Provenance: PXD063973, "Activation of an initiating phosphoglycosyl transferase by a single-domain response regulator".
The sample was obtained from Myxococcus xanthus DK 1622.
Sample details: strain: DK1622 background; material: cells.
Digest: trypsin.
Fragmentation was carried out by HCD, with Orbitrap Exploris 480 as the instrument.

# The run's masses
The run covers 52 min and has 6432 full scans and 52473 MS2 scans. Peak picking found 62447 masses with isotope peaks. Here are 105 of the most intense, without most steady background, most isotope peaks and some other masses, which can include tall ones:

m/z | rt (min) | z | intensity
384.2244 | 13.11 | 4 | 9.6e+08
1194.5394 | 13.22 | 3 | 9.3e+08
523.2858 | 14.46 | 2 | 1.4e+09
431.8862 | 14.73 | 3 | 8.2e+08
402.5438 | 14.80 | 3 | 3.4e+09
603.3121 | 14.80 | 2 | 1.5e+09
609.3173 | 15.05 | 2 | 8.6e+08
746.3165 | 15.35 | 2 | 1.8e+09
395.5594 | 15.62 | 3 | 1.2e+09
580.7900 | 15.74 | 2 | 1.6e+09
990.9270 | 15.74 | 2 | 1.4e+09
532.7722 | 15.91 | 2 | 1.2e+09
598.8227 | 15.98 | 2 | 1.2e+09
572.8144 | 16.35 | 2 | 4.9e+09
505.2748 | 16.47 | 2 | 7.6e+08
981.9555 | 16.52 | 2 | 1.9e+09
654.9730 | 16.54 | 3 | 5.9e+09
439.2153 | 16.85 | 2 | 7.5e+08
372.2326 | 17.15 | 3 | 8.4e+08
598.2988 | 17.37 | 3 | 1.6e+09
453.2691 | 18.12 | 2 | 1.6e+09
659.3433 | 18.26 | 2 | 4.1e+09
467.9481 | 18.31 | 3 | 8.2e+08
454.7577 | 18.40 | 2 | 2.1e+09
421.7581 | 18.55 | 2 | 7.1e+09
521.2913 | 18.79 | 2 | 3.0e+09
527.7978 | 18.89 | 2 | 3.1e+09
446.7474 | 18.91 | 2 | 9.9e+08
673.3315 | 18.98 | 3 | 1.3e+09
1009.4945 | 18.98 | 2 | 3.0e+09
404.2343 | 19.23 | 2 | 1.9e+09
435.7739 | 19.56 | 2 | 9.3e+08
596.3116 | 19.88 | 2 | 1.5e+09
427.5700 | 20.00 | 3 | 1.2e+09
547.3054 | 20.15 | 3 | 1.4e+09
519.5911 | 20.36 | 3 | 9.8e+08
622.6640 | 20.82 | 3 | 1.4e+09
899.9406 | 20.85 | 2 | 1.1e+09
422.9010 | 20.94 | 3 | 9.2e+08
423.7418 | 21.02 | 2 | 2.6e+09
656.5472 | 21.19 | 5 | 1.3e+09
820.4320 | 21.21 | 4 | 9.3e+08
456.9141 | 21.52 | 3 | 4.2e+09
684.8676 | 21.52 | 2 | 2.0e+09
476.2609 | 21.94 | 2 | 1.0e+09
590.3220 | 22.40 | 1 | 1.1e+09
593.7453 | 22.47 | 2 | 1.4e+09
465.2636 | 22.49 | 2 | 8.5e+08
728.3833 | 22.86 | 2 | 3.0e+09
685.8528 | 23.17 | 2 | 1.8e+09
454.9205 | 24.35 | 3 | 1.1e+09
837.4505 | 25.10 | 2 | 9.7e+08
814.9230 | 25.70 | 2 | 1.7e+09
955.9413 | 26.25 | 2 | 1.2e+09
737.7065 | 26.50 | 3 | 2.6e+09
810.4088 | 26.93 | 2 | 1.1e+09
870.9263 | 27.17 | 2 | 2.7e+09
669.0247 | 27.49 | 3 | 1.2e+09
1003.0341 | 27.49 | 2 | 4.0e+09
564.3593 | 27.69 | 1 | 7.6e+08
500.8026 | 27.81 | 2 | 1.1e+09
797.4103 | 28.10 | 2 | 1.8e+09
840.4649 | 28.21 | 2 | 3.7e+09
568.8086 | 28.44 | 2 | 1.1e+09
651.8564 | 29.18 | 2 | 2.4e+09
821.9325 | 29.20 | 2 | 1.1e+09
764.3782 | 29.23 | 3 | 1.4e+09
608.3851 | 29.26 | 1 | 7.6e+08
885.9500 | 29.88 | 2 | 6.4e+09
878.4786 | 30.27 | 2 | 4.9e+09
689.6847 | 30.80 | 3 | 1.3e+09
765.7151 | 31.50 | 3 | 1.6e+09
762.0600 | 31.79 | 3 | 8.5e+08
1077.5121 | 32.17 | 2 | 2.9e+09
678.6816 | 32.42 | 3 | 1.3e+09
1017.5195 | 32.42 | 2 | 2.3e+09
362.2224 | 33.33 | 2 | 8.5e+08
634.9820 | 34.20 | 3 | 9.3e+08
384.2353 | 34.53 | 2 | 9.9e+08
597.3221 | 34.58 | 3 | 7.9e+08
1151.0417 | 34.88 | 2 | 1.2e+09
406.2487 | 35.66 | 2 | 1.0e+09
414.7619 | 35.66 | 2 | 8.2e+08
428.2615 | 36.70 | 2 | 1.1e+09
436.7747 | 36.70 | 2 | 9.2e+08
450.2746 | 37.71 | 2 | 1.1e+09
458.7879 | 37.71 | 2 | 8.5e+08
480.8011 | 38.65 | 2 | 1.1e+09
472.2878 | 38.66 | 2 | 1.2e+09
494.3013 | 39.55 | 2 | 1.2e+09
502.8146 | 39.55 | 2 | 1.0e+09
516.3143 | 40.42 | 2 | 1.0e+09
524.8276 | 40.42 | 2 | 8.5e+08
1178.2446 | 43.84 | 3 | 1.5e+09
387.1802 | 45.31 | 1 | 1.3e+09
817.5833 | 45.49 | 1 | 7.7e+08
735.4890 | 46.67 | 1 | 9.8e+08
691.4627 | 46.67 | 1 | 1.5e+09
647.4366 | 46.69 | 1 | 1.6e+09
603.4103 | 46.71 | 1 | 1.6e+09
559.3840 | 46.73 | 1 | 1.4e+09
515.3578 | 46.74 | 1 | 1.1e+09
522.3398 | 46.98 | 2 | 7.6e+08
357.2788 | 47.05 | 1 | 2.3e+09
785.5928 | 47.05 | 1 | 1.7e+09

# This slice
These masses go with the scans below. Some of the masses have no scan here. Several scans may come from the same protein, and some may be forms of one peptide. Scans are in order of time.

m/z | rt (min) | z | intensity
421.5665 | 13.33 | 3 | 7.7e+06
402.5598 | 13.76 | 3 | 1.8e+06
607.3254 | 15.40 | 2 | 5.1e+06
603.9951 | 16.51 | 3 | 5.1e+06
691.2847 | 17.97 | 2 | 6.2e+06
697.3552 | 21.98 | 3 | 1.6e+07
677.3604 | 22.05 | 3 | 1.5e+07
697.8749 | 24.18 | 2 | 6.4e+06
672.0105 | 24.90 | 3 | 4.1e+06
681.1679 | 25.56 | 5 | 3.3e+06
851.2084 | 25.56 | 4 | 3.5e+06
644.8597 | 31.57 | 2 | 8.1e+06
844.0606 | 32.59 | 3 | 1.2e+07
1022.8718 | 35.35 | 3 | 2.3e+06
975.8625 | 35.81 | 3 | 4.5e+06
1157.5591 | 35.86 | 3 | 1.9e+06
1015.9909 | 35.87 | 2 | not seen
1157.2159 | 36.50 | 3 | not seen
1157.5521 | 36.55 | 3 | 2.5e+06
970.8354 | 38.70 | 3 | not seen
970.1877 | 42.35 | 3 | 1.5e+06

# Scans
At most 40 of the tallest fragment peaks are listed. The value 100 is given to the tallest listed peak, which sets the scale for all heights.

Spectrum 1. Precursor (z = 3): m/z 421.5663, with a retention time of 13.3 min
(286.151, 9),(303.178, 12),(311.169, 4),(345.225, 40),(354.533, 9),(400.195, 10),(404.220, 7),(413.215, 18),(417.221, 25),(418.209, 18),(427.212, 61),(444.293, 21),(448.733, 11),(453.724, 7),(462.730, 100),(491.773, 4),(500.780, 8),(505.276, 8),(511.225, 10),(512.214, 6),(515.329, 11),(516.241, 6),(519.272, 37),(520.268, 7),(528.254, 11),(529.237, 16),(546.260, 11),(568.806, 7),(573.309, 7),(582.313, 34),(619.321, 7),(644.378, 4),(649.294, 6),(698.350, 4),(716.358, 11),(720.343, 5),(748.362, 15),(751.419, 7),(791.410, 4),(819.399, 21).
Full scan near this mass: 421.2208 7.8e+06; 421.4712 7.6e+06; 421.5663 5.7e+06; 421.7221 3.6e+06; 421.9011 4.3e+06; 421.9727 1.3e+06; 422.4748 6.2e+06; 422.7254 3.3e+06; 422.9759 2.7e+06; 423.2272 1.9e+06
Best hit: VYRAEEAVVAR, 99%
Source protein: Uncharacterized protein (MXAN_3368, Q1D708)
Ions assigned: 345.225 (y3); 444.293 (y4); 491.773 (y9-H2O^2); 500.780 (y9^2); 515.329 (y5); 573.309 (y10-H2O^2); 582.313 (y10^2); 619.321 (b5); 644.378 (y6); 748.362 (b6); 819.399 (b7)
Probable co-eluting peptide: TREELSHALVENQR/4 at m/z 421.22, with 303.178 (y2); 417.221 (y3); 516.241 (b4); 546.260 (y4); 716.358 (b6)

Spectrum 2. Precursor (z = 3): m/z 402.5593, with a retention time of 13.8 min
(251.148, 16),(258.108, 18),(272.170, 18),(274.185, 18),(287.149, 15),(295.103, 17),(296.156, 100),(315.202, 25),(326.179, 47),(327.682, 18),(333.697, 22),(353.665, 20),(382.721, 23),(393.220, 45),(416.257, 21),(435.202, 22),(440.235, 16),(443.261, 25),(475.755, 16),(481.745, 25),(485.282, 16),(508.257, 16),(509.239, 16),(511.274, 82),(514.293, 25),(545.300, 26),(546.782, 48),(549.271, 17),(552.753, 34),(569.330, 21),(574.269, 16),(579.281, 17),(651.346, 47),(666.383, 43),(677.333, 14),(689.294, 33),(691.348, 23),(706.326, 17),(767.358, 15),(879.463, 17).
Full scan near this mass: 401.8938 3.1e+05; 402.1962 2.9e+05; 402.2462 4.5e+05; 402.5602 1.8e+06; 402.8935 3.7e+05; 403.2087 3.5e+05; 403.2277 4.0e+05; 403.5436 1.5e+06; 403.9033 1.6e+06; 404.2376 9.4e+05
Best hit: LAAADIHAAGPAK, 99%
Source protein: Zinc finger/thioredoxin putative domain-containing protein (MXAN_5813, Q1D073)
Ions assigned: 258.108 (int. AAD); 315.202 (y3); 326.179 (y7^2); 382.721 (y8^2); 393.220 (int. IHAA); 440.235 (y9^2); 443.261 (y5); 475.755 (y10^2); 511.274 (y11^2); 514.293 (y6); 546.782 (y12^2); 651.346 (y7); 879.463 (y9)

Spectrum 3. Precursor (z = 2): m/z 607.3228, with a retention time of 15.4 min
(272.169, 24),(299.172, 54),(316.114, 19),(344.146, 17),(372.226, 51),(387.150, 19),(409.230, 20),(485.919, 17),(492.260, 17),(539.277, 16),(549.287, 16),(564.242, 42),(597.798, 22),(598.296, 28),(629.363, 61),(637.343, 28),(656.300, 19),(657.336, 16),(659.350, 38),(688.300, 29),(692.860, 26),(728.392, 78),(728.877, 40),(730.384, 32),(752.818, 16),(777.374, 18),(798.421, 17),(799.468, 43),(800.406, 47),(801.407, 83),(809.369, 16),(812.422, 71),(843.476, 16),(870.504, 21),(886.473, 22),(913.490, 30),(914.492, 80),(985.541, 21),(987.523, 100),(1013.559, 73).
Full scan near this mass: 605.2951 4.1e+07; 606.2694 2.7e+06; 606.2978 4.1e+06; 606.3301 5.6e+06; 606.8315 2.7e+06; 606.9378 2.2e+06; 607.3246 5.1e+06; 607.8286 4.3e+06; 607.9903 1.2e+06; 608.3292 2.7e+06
Best hit: VDEAAVSVAPGAK, 90%
Source protein: Zinc finger/thioredoxin putative domain-containing protein (MXAN_5813, Q1D073)
Ions assigned: 344.146 (b3); 372.226 (y4); 629.363 (y7); 799.468 (y9); 870.504 (y10)
Probable co-eluting peptide: AQVLYVEHPR/2 at m/z 606.33, with 299.172 (b3); 409.230 (y3); 637.343 (y5); 800.406 (y6); 913.490 (y7)

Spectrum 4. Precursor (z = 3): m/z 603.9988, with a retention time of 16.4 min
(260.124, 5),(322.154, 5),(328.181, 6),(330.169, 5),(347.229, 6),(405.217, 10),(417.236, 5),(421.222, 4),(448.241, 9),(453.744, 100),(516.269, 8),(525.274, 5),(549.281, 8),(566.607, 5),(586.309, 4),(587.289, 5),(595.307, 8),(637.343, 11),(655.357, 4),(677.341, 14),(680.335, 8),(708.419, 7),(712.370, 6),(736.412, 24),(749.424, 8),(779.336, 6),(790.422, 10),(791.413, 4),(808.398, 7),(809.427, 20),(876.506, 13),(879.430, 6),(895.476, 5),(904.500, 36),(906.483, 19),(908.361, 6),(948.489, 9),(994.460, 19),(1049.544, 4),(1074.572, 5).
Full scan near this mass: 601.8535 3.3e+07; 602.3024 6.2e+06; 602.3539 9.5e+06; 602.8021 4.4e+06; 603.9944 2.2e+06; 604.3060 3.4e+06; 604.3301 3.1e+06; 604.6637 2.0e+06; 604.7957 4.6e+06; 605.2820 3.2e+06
Best hit: SGRPPAAVPAPPGPGSAPAR, 90%
Source protein: Zinc finger/thioredoxin putative domain-containing protein (MXAN_5813, Q1D073)
Ions assigned: 328.181 (y7^2); 405.217 (y9^2); 417.236 (b9^2); 453.744 (y10^2); 549.281 (b6-NH3); 637.343 (b7); 655.357 (y7); 708.419 (a8); 712.370 (y8); 736.412 (b8); 791.413 (y9-H2O); 809.427 (y9); 876.506 (a10); 904.500 (b10); 906.483 (y10); 1074.572 (y12)
Probable co-eluting peptide: SATGTLQQVM(+15.99)R/2 at m/z 604.30, with 260.124 (b3); 322.154 (y2); 421.222 (y3); 677.341 (y5); 790.422 (y6); 948.489 (y8); 1049.544 (y9)

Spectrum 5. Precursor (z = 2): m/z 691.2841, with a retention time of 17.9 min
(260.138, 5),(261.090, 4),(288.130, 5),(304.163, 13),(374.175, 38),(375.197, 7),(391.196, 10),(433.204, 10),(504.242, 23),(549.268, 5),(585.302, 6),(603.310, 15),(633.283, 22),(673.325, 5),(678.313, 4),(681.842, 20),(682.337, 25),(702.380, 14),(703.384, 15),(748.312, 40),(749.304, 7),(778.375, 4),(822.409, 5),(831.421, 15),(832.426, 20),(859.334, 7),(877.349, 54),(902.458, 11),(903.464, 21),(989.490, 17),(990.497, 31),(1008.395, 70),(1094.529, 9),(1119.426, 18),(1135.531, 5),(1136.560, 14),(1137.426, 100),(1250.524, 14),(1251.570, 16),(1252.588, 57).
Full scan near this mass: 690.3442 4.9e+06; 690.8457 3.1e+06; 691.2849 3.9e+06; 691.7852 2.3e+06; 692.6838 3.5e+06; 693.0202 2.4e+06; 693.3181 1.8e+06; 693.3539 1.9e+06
Best hit: MLEMEDEAEER, 99%
Source protein: Uncharacterized protein (MXAN_3368, Q1D708)
Ions assigned: 261.090 (int. EM); 304.163 (y2); 374.175 (b3); 433.204 (y3); 504.242 (y4); 633.283 (y5); 748.312 (y6); 877.349 (y7); 1008.395 (y8); 1119.426 (y9-H2O); 1137.426 (y9); 1250.524 (y10)
Probable co-eluting peptide: KDFSAEVVEEAR/2 at m/z 690.34, with 375.197 (y3); 391.196 (b3); 549.268 (b5); 603.310 (y5); 678.313 (b6); 702.380 (y6); 831.421 (y7); 902.458 (y8); 989.490 (y9); 1136.560 (y10)

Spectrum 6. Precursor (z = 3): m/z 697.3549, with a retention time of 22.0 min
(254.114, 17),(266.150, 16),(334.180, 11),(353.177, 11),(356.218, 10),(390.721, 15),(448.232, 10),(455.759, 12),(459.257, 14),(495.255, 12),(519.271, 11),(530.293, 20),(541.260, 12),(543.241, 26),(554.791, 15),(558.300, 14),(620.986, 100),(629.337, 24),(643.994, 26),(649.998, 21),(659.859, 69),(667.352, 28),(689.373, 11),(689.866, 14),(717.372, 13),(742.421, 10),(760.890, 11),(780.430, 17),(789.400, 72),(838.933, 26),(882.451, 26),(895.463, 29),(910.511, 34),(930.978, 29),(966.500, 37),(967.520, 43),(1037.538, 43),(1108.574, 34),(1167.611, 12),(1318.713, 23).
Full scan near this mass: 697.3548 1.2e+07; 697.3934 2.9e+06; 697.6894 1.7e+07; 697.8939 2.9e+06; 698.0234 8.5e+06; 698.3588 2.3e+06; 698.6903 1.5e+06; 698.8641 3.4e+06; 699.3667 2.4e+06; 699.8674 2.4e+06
Best hit: AASPSVGSDPLAAADIHASGPAK, 99%
Source protein: Zinc finger/thioredoxin putative domain-containing protein (MXAN_5813, Q1D073)
Ions assigned: 334.180 (y7^2); 390.721 (y8^2); 448.232 (y9^2); 459.257 (y5); 495.255 (b6-H2O); 519.271 (y11^2); 530.293 (y6); 543.241 (int. PSVGSD); 554.791 (y12^2); 620.986 (y20^3); 649.998 (y21^3); 659.859 (y14^2); 667.352 (y7); 717.372 (y15^2); 760.890 (y16^2); 780.430 (y8); 789.400 (y17^2); 838.933 (y18^2); 882.451 (y19^2); 895.463 (y9); 930.978 (y20^2); 966.500 (y10); 1037.538 (y11); 1108.574 (y12); 1318.713 (y14)

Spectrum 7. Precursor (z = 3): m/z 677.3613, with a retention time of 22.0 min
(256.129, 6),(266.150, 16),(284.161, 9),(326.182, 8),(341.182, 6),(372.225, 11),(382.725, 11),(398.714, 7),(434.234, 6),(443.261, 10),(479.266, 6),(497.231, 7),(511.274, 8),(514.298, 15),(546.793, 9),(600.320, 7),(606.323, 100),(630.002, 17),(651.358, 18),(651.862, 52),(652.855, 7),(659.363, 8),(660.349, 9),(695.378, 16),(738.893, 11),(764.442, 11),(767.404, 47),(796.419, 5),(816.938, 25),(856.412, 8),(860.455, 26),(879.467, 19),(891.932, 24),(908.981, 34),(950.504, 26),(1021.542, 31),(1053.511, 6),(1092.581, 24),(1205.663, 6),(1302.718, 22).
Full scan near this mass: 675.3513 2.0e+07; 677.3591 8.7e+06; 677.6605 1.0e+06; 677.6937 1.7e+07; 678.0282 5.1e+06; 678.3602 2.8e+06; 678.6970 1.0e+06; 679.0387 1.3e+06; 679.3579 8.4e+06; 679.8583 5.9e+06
Relative to scan 2, the neutral mass is about 824.41 Da heavier. The peaks in common include that scan's y5, y6, y7, y7^2, y8^2, y9, y11^2 and y12^2.
Best hit: AAAPSVGSSPLAAADIHAAGPAK, 99%
Source protein: Zinc finger/thioredoxin putative domain-containing protein (MXAN_5813, Q1D073)
Ions assigned: 256.129 (int. APS); 266.150 (int. PSV-H2O); 284.161 (int. PSV); 326.182 (y7^2); 341.182 (int. PSVG); 372.225 (y4); 382.725 (y8^2); 443.261 (y5); 479.266 (b6-H2O); 511.274 (y11^2); 514.298 (y6); 546.793 (y12^2); 606.323 (y20^3); 630.002 (y21^3); 651.358 (y7); 651.862 (y14^2); 695.378 (y15^2); 738.893 (y16^2); 764.442 (y8); 767.404 (y17^2); 816.938 (y18^2); 860.455 (y19^2); 879.467 (y9); 908.981 (y20^2); 950.504 (y10); 1021.542 (y11); 1092.581 (y12); 1205.663 (y13); 1302.718 (y14)

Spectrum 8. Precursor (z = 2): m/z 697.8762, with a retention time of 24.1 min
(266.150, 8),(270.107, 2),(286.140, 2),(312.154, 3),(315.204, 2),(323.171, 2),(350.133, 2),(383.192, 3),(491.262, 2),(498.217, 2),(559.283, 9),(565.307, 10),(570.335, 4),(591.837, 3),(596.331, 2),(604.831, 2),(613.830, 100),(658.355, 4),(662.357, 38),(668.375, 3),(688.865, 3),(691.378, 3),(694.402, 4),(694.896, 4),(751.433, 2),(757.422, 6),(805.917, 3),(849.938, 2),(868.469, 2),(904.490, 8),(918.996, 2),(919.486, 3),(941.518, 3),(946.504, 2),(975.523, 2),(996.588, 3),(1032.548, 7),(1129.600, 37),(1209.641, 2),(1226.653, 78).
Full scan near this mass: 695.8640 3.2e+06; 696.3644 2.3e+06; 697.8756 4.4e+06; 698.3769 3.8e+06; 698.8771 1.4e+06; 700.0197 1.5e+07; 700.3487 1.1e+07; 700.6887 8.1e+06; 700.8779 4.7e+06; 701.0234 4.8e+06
Best hit: APPPGAFVVPGTER, 99%
Source protein: Zinc finger/thioredoxin putative domain-containing protein (MXAN_5813, Q1D073)
Ions assigned: 266.150 (b3); 323.171 (int. PPGA); 491.262 (b6); 559.283 (y5); 565.307 (y11^2); 604.831 (y12-H2O^2); 613.830 (y12^2); 658.355 (y6); 662.357 (y13^2); 688.865 (prec-H2O^2); 757.422 (y7); 904.490 (y8); 975.523 (y9); 1032.548 (y10); 1129.600 (y11); 1226.653 (y12)

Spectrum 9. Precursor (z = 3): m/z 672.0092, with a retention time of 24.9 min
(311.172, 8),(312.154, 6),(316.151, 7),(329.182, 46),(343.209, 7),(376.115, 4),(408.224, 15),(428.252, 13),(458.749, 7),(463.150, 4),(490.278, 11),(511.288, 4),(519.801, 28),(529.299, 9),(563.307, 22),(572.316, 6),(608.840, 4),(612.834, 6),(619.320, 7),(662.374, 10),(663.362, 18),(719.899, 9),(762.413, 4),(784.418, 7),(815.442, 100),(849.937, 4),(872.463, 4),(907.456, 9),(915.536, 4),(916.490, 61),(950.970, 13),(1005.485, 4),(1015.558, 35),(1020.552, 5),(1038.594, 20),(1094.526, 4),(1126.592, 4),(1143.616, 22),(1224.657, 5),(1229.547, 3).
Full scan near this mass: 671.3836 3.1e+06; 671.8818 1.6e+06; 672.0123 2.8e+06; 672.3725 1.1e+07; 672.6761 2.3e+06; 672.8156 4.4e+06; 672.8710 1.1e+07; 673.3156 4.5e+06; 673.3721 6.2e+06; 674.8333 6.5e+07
Best hit: ISDMELTGEPPDKIELAR, 90%
Source protein: Uncharacterized protein (MXAN_3368, Q1D708)
Ions assigned: 316.151 (b3); 376.115 (int. DME); 463.150 (int. SDME); 511.288 (y9-NH3^2); 519.801 (y9^2); 612.834 (y11^2); 663.362 (y12^2); 719.899 (y13^2); 784.418 (y14^2); 849.937 (y15^2); 907.456 (y16^2); 950.970 (y17^2); 1038.594 (y9); 1224.657 (y11)
Probable co-eluting peptide: TVQVTPVEFPAR/2 at m/z 672.37, with 329.182 (b3); 343.209 (y3); 428.252 (b4); 490.278 (y4); 529.299 (b5); 619.320 (y5); 815.442 (y7); 916.490 (y8); 1015.558 (y9); 1143.616 (y10)

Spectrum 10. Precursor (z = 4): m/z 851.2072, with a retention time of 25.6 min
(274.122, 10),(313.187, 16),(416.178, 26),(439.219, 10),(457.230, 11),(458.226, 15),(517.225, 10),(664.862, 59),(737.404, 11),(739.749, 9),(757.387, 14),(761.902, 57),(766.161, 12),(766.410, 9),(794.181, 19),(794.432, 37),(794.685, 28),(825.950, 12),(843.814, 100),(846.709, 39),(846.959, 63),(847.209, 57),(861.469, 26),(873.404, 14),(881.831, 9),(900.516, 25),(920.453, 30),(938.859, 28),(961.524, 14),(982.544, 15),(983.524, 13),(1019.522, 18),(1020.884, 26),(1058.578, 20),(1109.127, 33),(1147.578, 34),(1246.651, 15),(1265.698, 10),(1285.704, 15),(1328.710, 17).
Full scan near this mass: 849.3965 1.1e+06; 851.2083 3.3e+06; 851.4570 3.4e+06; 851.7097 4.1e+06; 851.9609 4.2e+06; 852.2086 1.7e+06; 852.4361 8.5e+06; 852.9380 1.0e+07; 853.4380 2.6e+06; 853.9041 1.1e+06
Best hit: EVLDMDGLPSKPVVTVAKPTARPEDVGIPQSR, 90%
Source protein: Zinc finger/thioredoxin putative domain-containing protein (MXAN_5813, Q1D073)
Ions assigned: 313.187 (int. PSK); 439.219 (b4-H2O); 457.230 (b4); 739.749 (y21^3); 761.902 (y14^2); 794.181 (y30^4); 794.432 (y30^4 13C); 794.685 (y30^4 13C2); 825.950 (y15^2); 843.814 (y24^3); 846.709 (prec-H2O^4); 846.959 (prec-NH3^4); 847.209 (prec-NH3^4 13C); 861.469 (y16^2); 873.404 (b8); 900.516 (y26^3); 938.859 (y27^3); 961.524 (y18^2); 982.544 (y28^3); 1020.884 (y29^3); 1058.578 (y30^3); 1109.127 (y21^2)

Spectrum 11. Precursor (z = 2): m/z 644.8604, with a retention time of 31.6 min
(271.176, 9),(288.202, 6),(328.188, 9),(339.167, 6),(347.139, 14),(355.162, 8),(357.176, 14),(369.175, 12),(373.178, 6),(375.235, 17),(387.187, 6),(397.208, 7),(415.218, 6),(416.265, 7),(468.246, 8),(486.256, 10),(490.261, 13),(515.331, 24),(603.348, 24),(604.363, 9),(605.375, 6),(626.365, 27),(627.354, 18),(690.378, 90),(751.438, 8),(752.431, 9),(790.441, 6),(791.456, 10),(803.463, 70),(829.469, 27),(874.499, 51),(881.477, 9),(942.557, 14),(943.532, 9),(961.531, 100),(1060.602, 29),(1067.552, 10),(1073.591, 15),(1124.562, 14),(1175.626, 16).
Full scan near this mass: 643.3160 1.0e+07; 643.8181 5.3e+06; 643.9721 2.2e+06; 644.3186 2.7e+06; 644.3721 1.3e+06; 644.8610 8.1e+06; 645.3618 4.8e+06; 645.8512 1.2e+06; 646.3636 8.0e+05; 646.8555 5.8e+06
Best hit: LDVSALSLDSLR, 99%
Source protein: Zinc finger/thioredoxin putative domain-containing protein (MXAN_5813, Q1D073)
Ions assigned: 271.176 (y2-NH3); 288.202 (y2); 328.188 (b3); 375.235 (y3); 397.208 (b4-H2O); 415.218 (b4); 468.246 (b5-H2O); 486.256 (b5); 490.261 (y4); 603.348 (y5); 690.378 (y6); 803.463 (y7); 874.499 (y8); 961.531 (y9); 1060.602 (y10); 1175.626 (y11)

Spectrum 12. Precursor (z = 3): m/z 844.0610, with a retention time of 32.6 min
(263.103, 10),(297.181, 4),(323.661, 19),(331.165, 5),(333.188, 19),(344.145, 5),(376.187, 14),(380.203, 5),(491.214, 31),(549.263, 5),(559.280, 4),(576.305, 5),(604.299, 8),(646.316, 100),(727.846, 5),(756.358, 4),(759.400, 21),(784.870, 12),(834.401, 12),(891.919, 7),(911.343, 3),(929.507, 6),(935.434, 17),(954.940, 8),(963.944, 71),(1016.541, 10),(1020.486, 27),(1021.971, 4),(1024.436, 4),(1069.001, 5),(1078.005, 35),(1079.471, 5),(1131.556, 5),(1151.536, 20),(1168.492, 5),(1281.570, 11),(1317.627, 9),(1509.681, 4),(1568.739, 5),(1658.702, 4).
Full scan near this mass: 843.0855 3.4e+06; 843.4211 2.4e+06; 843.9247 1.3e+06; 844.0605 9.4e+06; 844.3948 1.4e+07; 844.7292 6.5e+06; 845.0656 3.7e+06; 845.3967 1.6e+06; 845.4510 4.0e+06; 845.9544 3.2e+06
Best hit: DLFDLGSDVGGHGEDSGLLPTDTGR, 99%
Source protein: Zinc finger/thioredoxin putative domain-containing protein (MXAN_5813, Q1D073)
Ions assigned: 263.103 (int. FD); 323.661 (y6^2); 333.188 (y3); 376.187 (b3); 380.203 (y7^2); 491.214 (b4); 549.263 (y5); 576.305 (a5); 604.299 (b5); 646.316 (y6); 727.846 (y14^2); 756.358 (y15^2); 759.400 (y7); 784.870 (y16^2); 834.401 (y17^2); 891.919 (y18^2); 929.507 (y9); 935.434 (y19^2); 954.940 (y20-H2O^2); 963.944 (y20^2); 1016.541 (y10); 1020.486 (y21^2); 1069.001 (y22-H2O^2); 1078.005 (y22^2); 1131.556 (y11); 1151.536 (y23^2); 1317.627 (y13); 1568.739 (y16); 1658.702 (b17)

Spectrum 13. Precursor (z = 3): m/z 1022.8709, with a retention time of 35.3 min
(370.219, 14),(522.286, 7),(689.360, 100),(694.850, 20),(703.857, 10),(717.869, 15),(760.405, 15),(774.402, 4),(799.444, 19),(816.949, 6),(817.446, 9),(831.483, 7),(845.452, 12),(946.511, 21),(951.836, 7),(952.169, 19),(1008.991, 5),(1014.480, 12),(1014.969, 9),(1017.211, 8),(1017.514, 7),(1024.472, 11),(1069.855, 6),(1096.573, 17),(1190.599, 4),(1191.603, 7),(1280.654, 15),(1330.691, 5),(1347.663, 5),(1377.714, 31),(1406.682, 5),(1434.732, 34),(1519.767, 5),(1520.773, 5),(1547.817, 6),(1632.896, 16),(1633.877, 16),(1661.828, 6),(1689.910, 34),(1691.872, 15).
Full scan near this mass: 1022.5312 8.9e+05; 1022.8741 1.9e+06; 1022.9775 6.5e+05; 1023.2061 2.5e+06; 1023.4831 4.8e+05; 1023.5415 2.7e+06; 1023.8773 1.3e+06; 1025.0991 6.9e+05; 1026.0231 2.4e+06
Best hit: RAAAPPPVADPFSELLGPPSPAEPSAANALR, 90%
Source protein: Zinc finger/thioredoxin putative domain-containing protein (MXAN_5813, Q1D073)
Ions assigned: 370.219 (b4); 522.286 (b11^2); 689.360 (y14^2); 694.850 (b14-H2O^2); 703.857 (b14^2); 717.869 (y15^2); 760.405 (b15^2); 799.444 (y8); 816.949 (b16^2); 817.446 (b16^2 13C); 831.483 (b9); 845.452 (b17^2); 946.511 (b10); 1096.573 (y11); 1280.654 (y13); 1377.714 (y14); 1434.732 (y15); 1547.817 (y16); 1689.910 (b17)

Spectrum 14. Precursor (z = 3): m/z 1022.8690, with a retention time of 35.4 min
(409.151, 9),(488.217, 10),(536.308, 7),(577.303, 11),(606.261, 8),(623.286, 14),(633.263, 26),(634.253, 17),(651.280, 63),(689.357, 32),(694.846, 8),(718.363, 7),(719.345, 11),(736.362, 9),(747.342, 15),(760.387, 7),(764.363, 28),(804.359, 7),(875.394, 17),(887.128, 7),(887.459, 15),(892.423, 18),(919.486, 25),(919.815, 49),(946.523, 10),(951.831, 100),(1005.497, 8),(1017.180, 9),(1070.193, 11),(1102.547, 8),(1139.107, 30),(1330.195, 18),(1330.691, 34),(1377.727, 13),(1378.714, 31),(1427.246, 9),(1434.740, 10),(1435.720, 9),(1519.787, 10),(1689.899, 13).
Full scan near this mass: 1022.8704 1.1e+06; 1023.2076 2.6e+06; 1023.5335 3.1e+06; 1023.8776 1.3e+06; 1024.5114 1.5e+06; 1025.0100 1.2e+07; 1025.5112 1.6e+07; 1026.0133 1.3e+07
Best hit: AAAPPPVADPFSELLGPPSPAEPSAANALRR, 45%; alternatively RAAAPPPVADPFSELLGPPSPAEPSAANALR, 15%; alternatively anything else, 40%
Ions assigned, taking the likeliest candidate: 887.459 (b10); 951.831 (y28^3); 1139.107 (y22^2); 1330.195 (y26^2); 1330.691 (y26^2 13C); 1378.714 (y27^2); 1427.246 (y28^2)

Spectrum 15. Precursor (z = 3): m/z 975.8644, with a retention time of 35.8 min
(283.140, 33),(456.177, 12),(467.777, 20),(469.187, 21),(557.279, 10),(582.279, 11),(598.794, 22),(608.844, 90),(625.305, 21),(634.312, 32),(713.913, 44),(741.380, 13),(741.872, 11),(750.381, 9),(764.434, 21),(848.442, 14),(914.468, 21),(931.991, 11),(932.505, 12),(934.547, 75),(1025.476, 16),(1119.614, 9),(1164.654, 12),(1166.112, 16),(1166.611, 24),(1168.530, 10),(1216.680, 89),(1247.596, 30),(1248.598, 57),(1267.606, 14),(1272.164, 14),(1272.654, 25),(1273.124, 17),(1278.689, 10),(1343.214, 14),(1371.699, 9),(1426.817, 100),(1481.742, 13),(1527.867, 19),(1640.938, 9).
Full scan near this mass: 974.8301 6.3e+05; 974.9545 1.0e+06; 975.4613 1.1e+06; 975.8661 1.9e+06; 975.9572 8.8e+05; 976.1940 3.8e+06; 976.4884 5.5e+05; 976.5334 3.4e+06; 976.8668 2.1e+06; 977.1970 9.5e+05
Best hit: QLEDLESNLATALTPLPGQPGAAGILAHK, 60%; alternatively anything else, 40%
Source protein: Uncharacterized protein (MXAN_3368, Q1D708), if the peptide is right
Ions assigned: 283.140 (int. PGQ); 467.777 (y10^2); 582.279 (b5-NH3); 608.844 (y13^2); 713.913 (y15^2); 764.434 (y16^2); 934.547 (y10); 1025.476 (b9-NH3); 1216.680 (y13); 1267.606 (b12-H2O); 1426.817 (y15); 1481.742 (b14-H2O); 1527.867 (y16); 1640.938 (y17)

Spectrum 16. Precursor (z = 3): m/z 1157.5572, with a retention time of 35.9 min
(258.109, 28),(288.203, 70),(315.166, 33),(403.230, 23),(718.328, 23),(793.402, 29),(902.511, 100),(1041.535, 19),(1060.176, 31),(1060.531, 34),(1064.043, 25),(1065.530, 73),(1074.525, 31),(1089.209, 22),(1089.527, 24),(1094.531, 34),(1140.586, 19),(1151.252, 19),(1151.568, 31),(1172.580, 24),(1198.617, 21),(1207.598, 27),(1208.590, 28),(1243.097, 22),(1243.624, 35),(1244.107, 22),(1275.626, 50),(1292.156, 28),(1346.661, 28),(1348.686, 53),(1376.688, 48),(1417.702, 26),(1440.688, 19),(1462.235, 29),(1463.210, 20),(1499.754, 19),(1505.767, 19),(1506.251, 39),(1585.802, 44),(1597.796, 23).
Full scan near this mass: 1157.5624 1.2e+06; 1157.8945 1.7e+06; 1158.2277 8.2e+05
Best hit: STSPSSGNGPLAAFDLHASSPAAAGSNDPFAAIDLR with an M+1 precursor, 60%; alternatively STSPSSGN(+0.98)GPLAAFDLHASSPAAAGSNDPFAAIDLR, 25%; alternatively anything else, 15%
Source protein: Zinc finger/thioredoxin putative domain-containing protein (MXAN_5813, Q1D073)
Ions assigned, taking the likeliest candidate: 258.109 (b3-H2O); 288.203 (y2); 403.230 (y3); 793.402 (y16^2); 902.511 (y8); 1089.527 (b24-NH3^2); 1094.531 (y34^3); 1151.568 (prec-NH3^3); 1207.598 (y24^2); 1243.097 (y25^2); 1275.626 (y12); 1346.661 (y13); 1376.688 (y28^2); 1417.702 (y14); 1462.235 (y30^2); 1585.802 (y16); 1597.796 (y33^2)

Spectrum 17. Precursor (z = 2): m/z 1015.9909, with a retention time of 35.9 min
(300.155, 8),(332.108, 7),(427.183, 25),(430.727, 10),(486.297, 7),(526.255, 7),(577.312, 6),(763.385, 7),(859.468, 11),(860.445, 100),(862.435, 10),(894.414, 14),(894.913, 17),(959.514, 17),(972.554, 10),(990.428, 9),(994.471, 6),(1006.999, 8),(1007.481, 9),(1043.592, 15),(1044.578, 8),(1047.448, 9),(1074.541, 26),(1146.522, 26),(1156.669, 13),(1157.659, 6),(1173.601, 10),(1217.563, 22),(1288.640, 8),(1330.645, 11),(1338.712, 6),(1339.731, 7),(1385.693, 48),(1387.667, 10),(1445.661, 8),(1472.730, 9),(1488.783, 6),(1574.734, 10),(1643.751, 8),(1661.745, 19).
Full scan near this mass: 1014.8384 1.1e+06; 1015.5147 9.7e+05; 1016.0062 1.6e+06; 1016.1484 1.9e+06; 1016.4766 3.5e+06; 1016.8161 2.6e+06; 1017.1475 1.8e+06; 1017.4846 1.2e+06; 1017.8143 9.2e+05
Best hit: no peptide assigned

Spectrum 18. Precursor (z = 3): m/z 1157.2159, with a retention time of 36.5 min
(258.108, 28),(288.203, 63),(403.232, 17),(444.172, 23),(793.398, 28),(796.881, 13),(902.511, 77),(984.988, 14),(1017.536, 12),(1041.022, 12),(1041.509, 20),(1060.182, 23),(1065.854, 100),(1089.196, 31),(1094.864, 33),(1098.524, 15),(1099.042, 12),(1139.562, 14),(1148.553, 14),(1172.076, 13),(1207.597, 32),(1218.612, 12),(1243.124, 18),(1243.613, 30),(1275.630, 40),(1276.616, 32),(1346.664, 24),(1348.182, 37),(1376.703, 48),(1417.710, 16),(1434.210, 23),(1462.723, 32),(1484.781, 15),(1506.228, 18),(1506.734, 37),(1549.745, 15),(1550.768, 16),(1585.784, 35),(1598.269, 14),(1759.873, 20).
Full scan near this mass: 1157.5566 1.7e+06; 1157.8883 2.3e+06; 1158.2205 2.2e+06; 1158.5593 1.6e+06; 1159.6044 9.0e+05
Best hit: STSPSSGNGPLAAFDLHASSPAAAGSNDPFAAIDLR, 90%
Source protein: Zinc finger/thioredoxin putative domain-containing protein (MXAN_5813, Q1D073)
Ions assigned: 258.108 (b3-H2O); 288.203 (y2); 403.232 (y3); 793.398 (y16^2); 902.511 (y8); 1017.536 (y9); 1041.022 (y21^2); 1098.524 (y22^2); 1172.076 (y23^2); 1207.597 (y24^2); 1218.612 (y11); 1243.124 (y25^2); 1275.630 (y12); 1346.664 (y13); 1348.182 (y27^2); 1376.703 (y28^2); 1417.710 (y14); 1585.784 (y16); 1759.873 (y18)

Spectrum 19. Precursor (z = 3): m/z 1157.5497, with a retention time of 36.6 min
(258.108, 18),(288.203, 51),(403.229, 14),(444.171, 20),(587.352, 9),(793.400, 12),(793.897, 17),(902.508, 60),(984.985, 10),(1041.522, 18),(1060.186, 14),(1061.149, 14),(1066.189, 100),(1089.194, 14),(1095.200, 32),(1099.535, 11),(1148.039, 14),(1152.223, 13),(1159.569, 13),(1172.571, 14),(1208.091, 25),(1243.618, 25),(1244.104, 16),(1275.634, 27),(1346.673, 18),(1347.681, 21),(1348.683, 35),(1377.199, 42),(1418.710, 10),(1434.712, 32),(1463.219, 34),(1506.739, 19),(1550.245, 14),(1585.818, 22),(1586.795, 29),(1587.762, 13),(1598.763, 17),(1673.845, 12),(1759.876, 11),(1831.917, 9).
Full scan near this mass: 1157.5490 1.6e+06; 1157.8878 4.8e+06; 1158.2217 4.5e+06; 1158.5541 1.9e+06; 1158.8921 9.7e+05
Best hit: unassigned

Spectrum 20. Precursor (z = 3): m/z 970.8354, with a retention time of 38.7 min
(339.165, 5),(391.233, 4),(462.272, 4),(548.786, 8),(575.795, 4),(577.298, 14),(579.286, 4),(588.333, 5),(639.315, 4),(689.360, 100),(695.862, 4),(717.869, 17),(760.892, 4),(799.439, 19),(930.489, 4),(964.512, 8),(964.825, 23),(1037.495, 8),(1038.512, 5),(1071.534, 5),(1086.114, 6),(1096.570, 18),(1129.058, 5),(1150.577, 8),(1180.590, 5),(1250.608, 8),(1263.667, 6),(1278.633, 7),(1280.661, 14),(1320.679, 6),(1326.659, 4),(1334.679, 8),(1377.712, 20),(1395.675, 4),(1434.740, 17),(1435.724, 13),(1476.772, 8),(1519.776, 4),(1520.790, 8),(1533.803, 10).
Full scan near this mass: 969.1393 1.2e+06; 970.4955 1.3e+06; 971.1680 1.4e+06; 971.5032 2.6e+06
Relative to scan 13, this peptide measures about 156.11 Da lighter. The peaks in common include scan 13's y8, y11, y13, y14, y14^2, y15 and y15^2. Shifted by that mass: scan 13's b17 to 1533.803 (b16 here).
Best hit: AAAPPPVADPFSELLGPPSPAEPSAANALR, 60%; alternatively anything else, 40%
Source protein: Zinc finger/thioredoxin putative domain-containing protein (MXAN_5813, Q1D073), if the peptide is right
Ions assigned: 339.165 (int. GPPS); 391.233 (int. PPPV); 462.272 (int. PPPVA); 548.786 (y11^2); 577.298 (int. PPPVAD); 689.360 (y14^2); 717.869 (y15^2); 799.439 (y8); 930.489 (y19-NH3^2); 964.825 (prec-H2O^3); 1096.570 (y11); 1250.608 (b13); 1280.661 (y13); 1377.712 (y14); 1434.740 (y15); 1476.772 (b15); 1533.803 (b16)

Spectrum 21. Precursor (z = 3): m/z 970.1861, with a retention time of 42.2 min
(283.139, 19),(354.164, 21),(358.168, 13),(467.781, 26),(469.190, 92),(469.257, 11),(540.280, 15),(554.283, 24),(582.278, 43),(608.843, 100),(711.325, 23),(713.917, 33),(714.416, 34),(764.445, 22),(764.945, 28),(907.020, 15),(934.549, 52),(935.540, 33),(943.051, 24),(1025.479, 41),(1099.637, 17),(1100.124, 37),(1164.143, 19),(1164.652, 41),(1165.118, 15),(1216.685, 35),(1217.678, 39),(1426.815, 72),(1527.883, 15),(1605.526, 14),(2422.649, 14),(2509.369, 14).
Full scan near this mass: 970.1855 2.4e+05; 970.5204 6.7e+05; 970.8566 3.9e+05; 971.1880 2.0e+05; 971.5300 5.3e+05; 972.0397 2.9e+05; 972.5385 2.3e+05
Best hit: (-17.03)-QLEDLESNLATALTPLPGQPGAAGILAHK, 90%
Source protein: Uncharacterized protein (MXAN_3368, Q1D708)
Ions assigned: 283.139 (int. PGQ); 354.164 (b3); 467.781 (y10^2); 469.190 (b4); 554.283 (a5); 582.278 (b5); 608.843 (y13^2); 711.325 (b6); 713.917 (y15^2); 714.416 (y15^2 13C); 764.445 (y16^2); 764.945 (y16^2 13C); 907.020 (y19^2); 934.549 (y10); 1025.479 (b9); 1099.637 (y23^2); 1164.143 (y24^2); 1164.652 (y24^2 13C); 1216.685 (y13); 1217.678 (y13 13C); 1426.815 (y15); 1527.883 (y16)

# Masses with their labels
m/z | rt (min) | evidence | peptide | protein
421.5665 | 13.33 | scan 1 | VYRAEEAVVAR | Uncharacterized protein (Q1D708)
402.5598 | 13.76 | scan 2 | LAAADIHAAGPAK | Zinc finger/thioredoxin putative domain-containing protein (Q1D073)
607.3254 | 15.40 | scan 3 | VDEAAVSVAPGAK | Zinc finger/thioredoxin putative domain-containing protein (Q1D073)
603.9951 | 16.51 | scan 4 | SGRPPAAVPAPPGPGSAPAR | Zinc finger/thioredoxin putative domain-containing protein (Q1D073)
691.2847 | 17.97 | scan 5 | MLEMEDEAEER | Uncharacterized protein (Q1D708)
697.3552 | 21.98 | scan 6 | AASPSVGSDPLAAADIHASGPAK | Zinc finger/thioredoxin putative domain-containing protein (Q1D073)
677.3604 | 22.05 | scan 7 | AAAPSVGSSPLAAADIHAAGPAK | Zinc finger/thioredoxin putative domain-containing protein (Q1D073)
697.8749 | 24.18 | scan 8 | APPPGAFVVPGTER | Zinc finger/thioredoxin putative domain-containing protein (Q1D073)
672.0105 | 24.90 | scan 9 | ISDMELTGEPPDKIELAR | Uncharacterized protein (Q1D708)
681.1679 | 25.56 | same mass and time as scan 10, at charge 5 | EVLDMDGLPSKPVVTVAKPTARPEDVGIPQSR | Zinc finger/thioredoxin putative domain-containing protein (Q1D073)
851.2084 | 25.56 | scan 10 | EVLDMDGLPSKPVVTVAKPTARPEDVGIPQSR | Zinc finger/thioredoxin putative domain-containing protein (Q1D073)
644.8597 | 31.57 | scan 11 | LDVSALSLDSLR | Zinc finger/thioredoxin putative domain-containing protein (Q1D073)
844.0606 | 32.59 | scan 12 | DLFDLGSDVGGHGEDSGLLPTDTGR | Zinc finger/thioredoxin putative domain-containing protein (Q1D073)
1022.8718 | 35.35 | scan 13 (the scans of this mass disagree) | RAAAPPPVADPFSELLGPPSPAEPSAANALR | Zinc finger/thioredoxin putative domain-containing protein (Q1D073)
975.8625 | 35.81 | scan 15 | QLEDLESNLATALTPLPGQPGAAGILAHK (uncertain) | Uncharacterized protein (Q1D708), if the peptide is right
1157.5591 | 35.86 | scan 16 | STSPSSGNGPLAAFDLHASSPAAAGSNDPFAAIDLR with an M+1 precursor (uncertain) | Zinc finger/thioredoxin putative domain-containing protein (Q1D073)
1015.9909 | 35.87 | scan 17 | not assigned | -
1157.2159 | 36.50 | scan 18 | STSPSSGNGPLAAFDLHASSPAAAGSNDPFAAIDLR | Zinc finger/thioredoxin putative domain-containing protein (Q1D073)
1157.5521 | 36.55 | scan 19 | not assigned | -
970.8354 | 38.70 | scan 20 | AAAPPPVADPFSELLGPPSPAEPSAANALR (uncertain) | Zinc finger/thioredoxin putative domain-containing protein (Q1D073), if the peptide is right
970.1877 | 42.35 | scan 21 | (-17.03)-QLEDLESNLATALTPLPGQPGAAGILAHK | Uncharacterized protein (Q1D708)

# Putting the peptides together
- Scans 1, 5, 9 and 21: 4 peptides of Uncharacterized protein (MXAN_3368, Q1D708). These scans cover residues 34-44, 122-139, 155-183 and 185-195 of its 256 residues. Scan 15 may belong here too.
- Scans 2, 3, 4, 6, 7, 8, 10, 11, 12, 13, 16 and 18: 11 peptides of Zinc finger/thioredoxin putative domain-containing protein (MXAN_5813, Q1D073). These scans cover residues 141-174, 210-240, 350-372, 376-434, 499-523, 567-598, 636-647 and 737-749 of its 787 residues. Scan 20 may belong here too.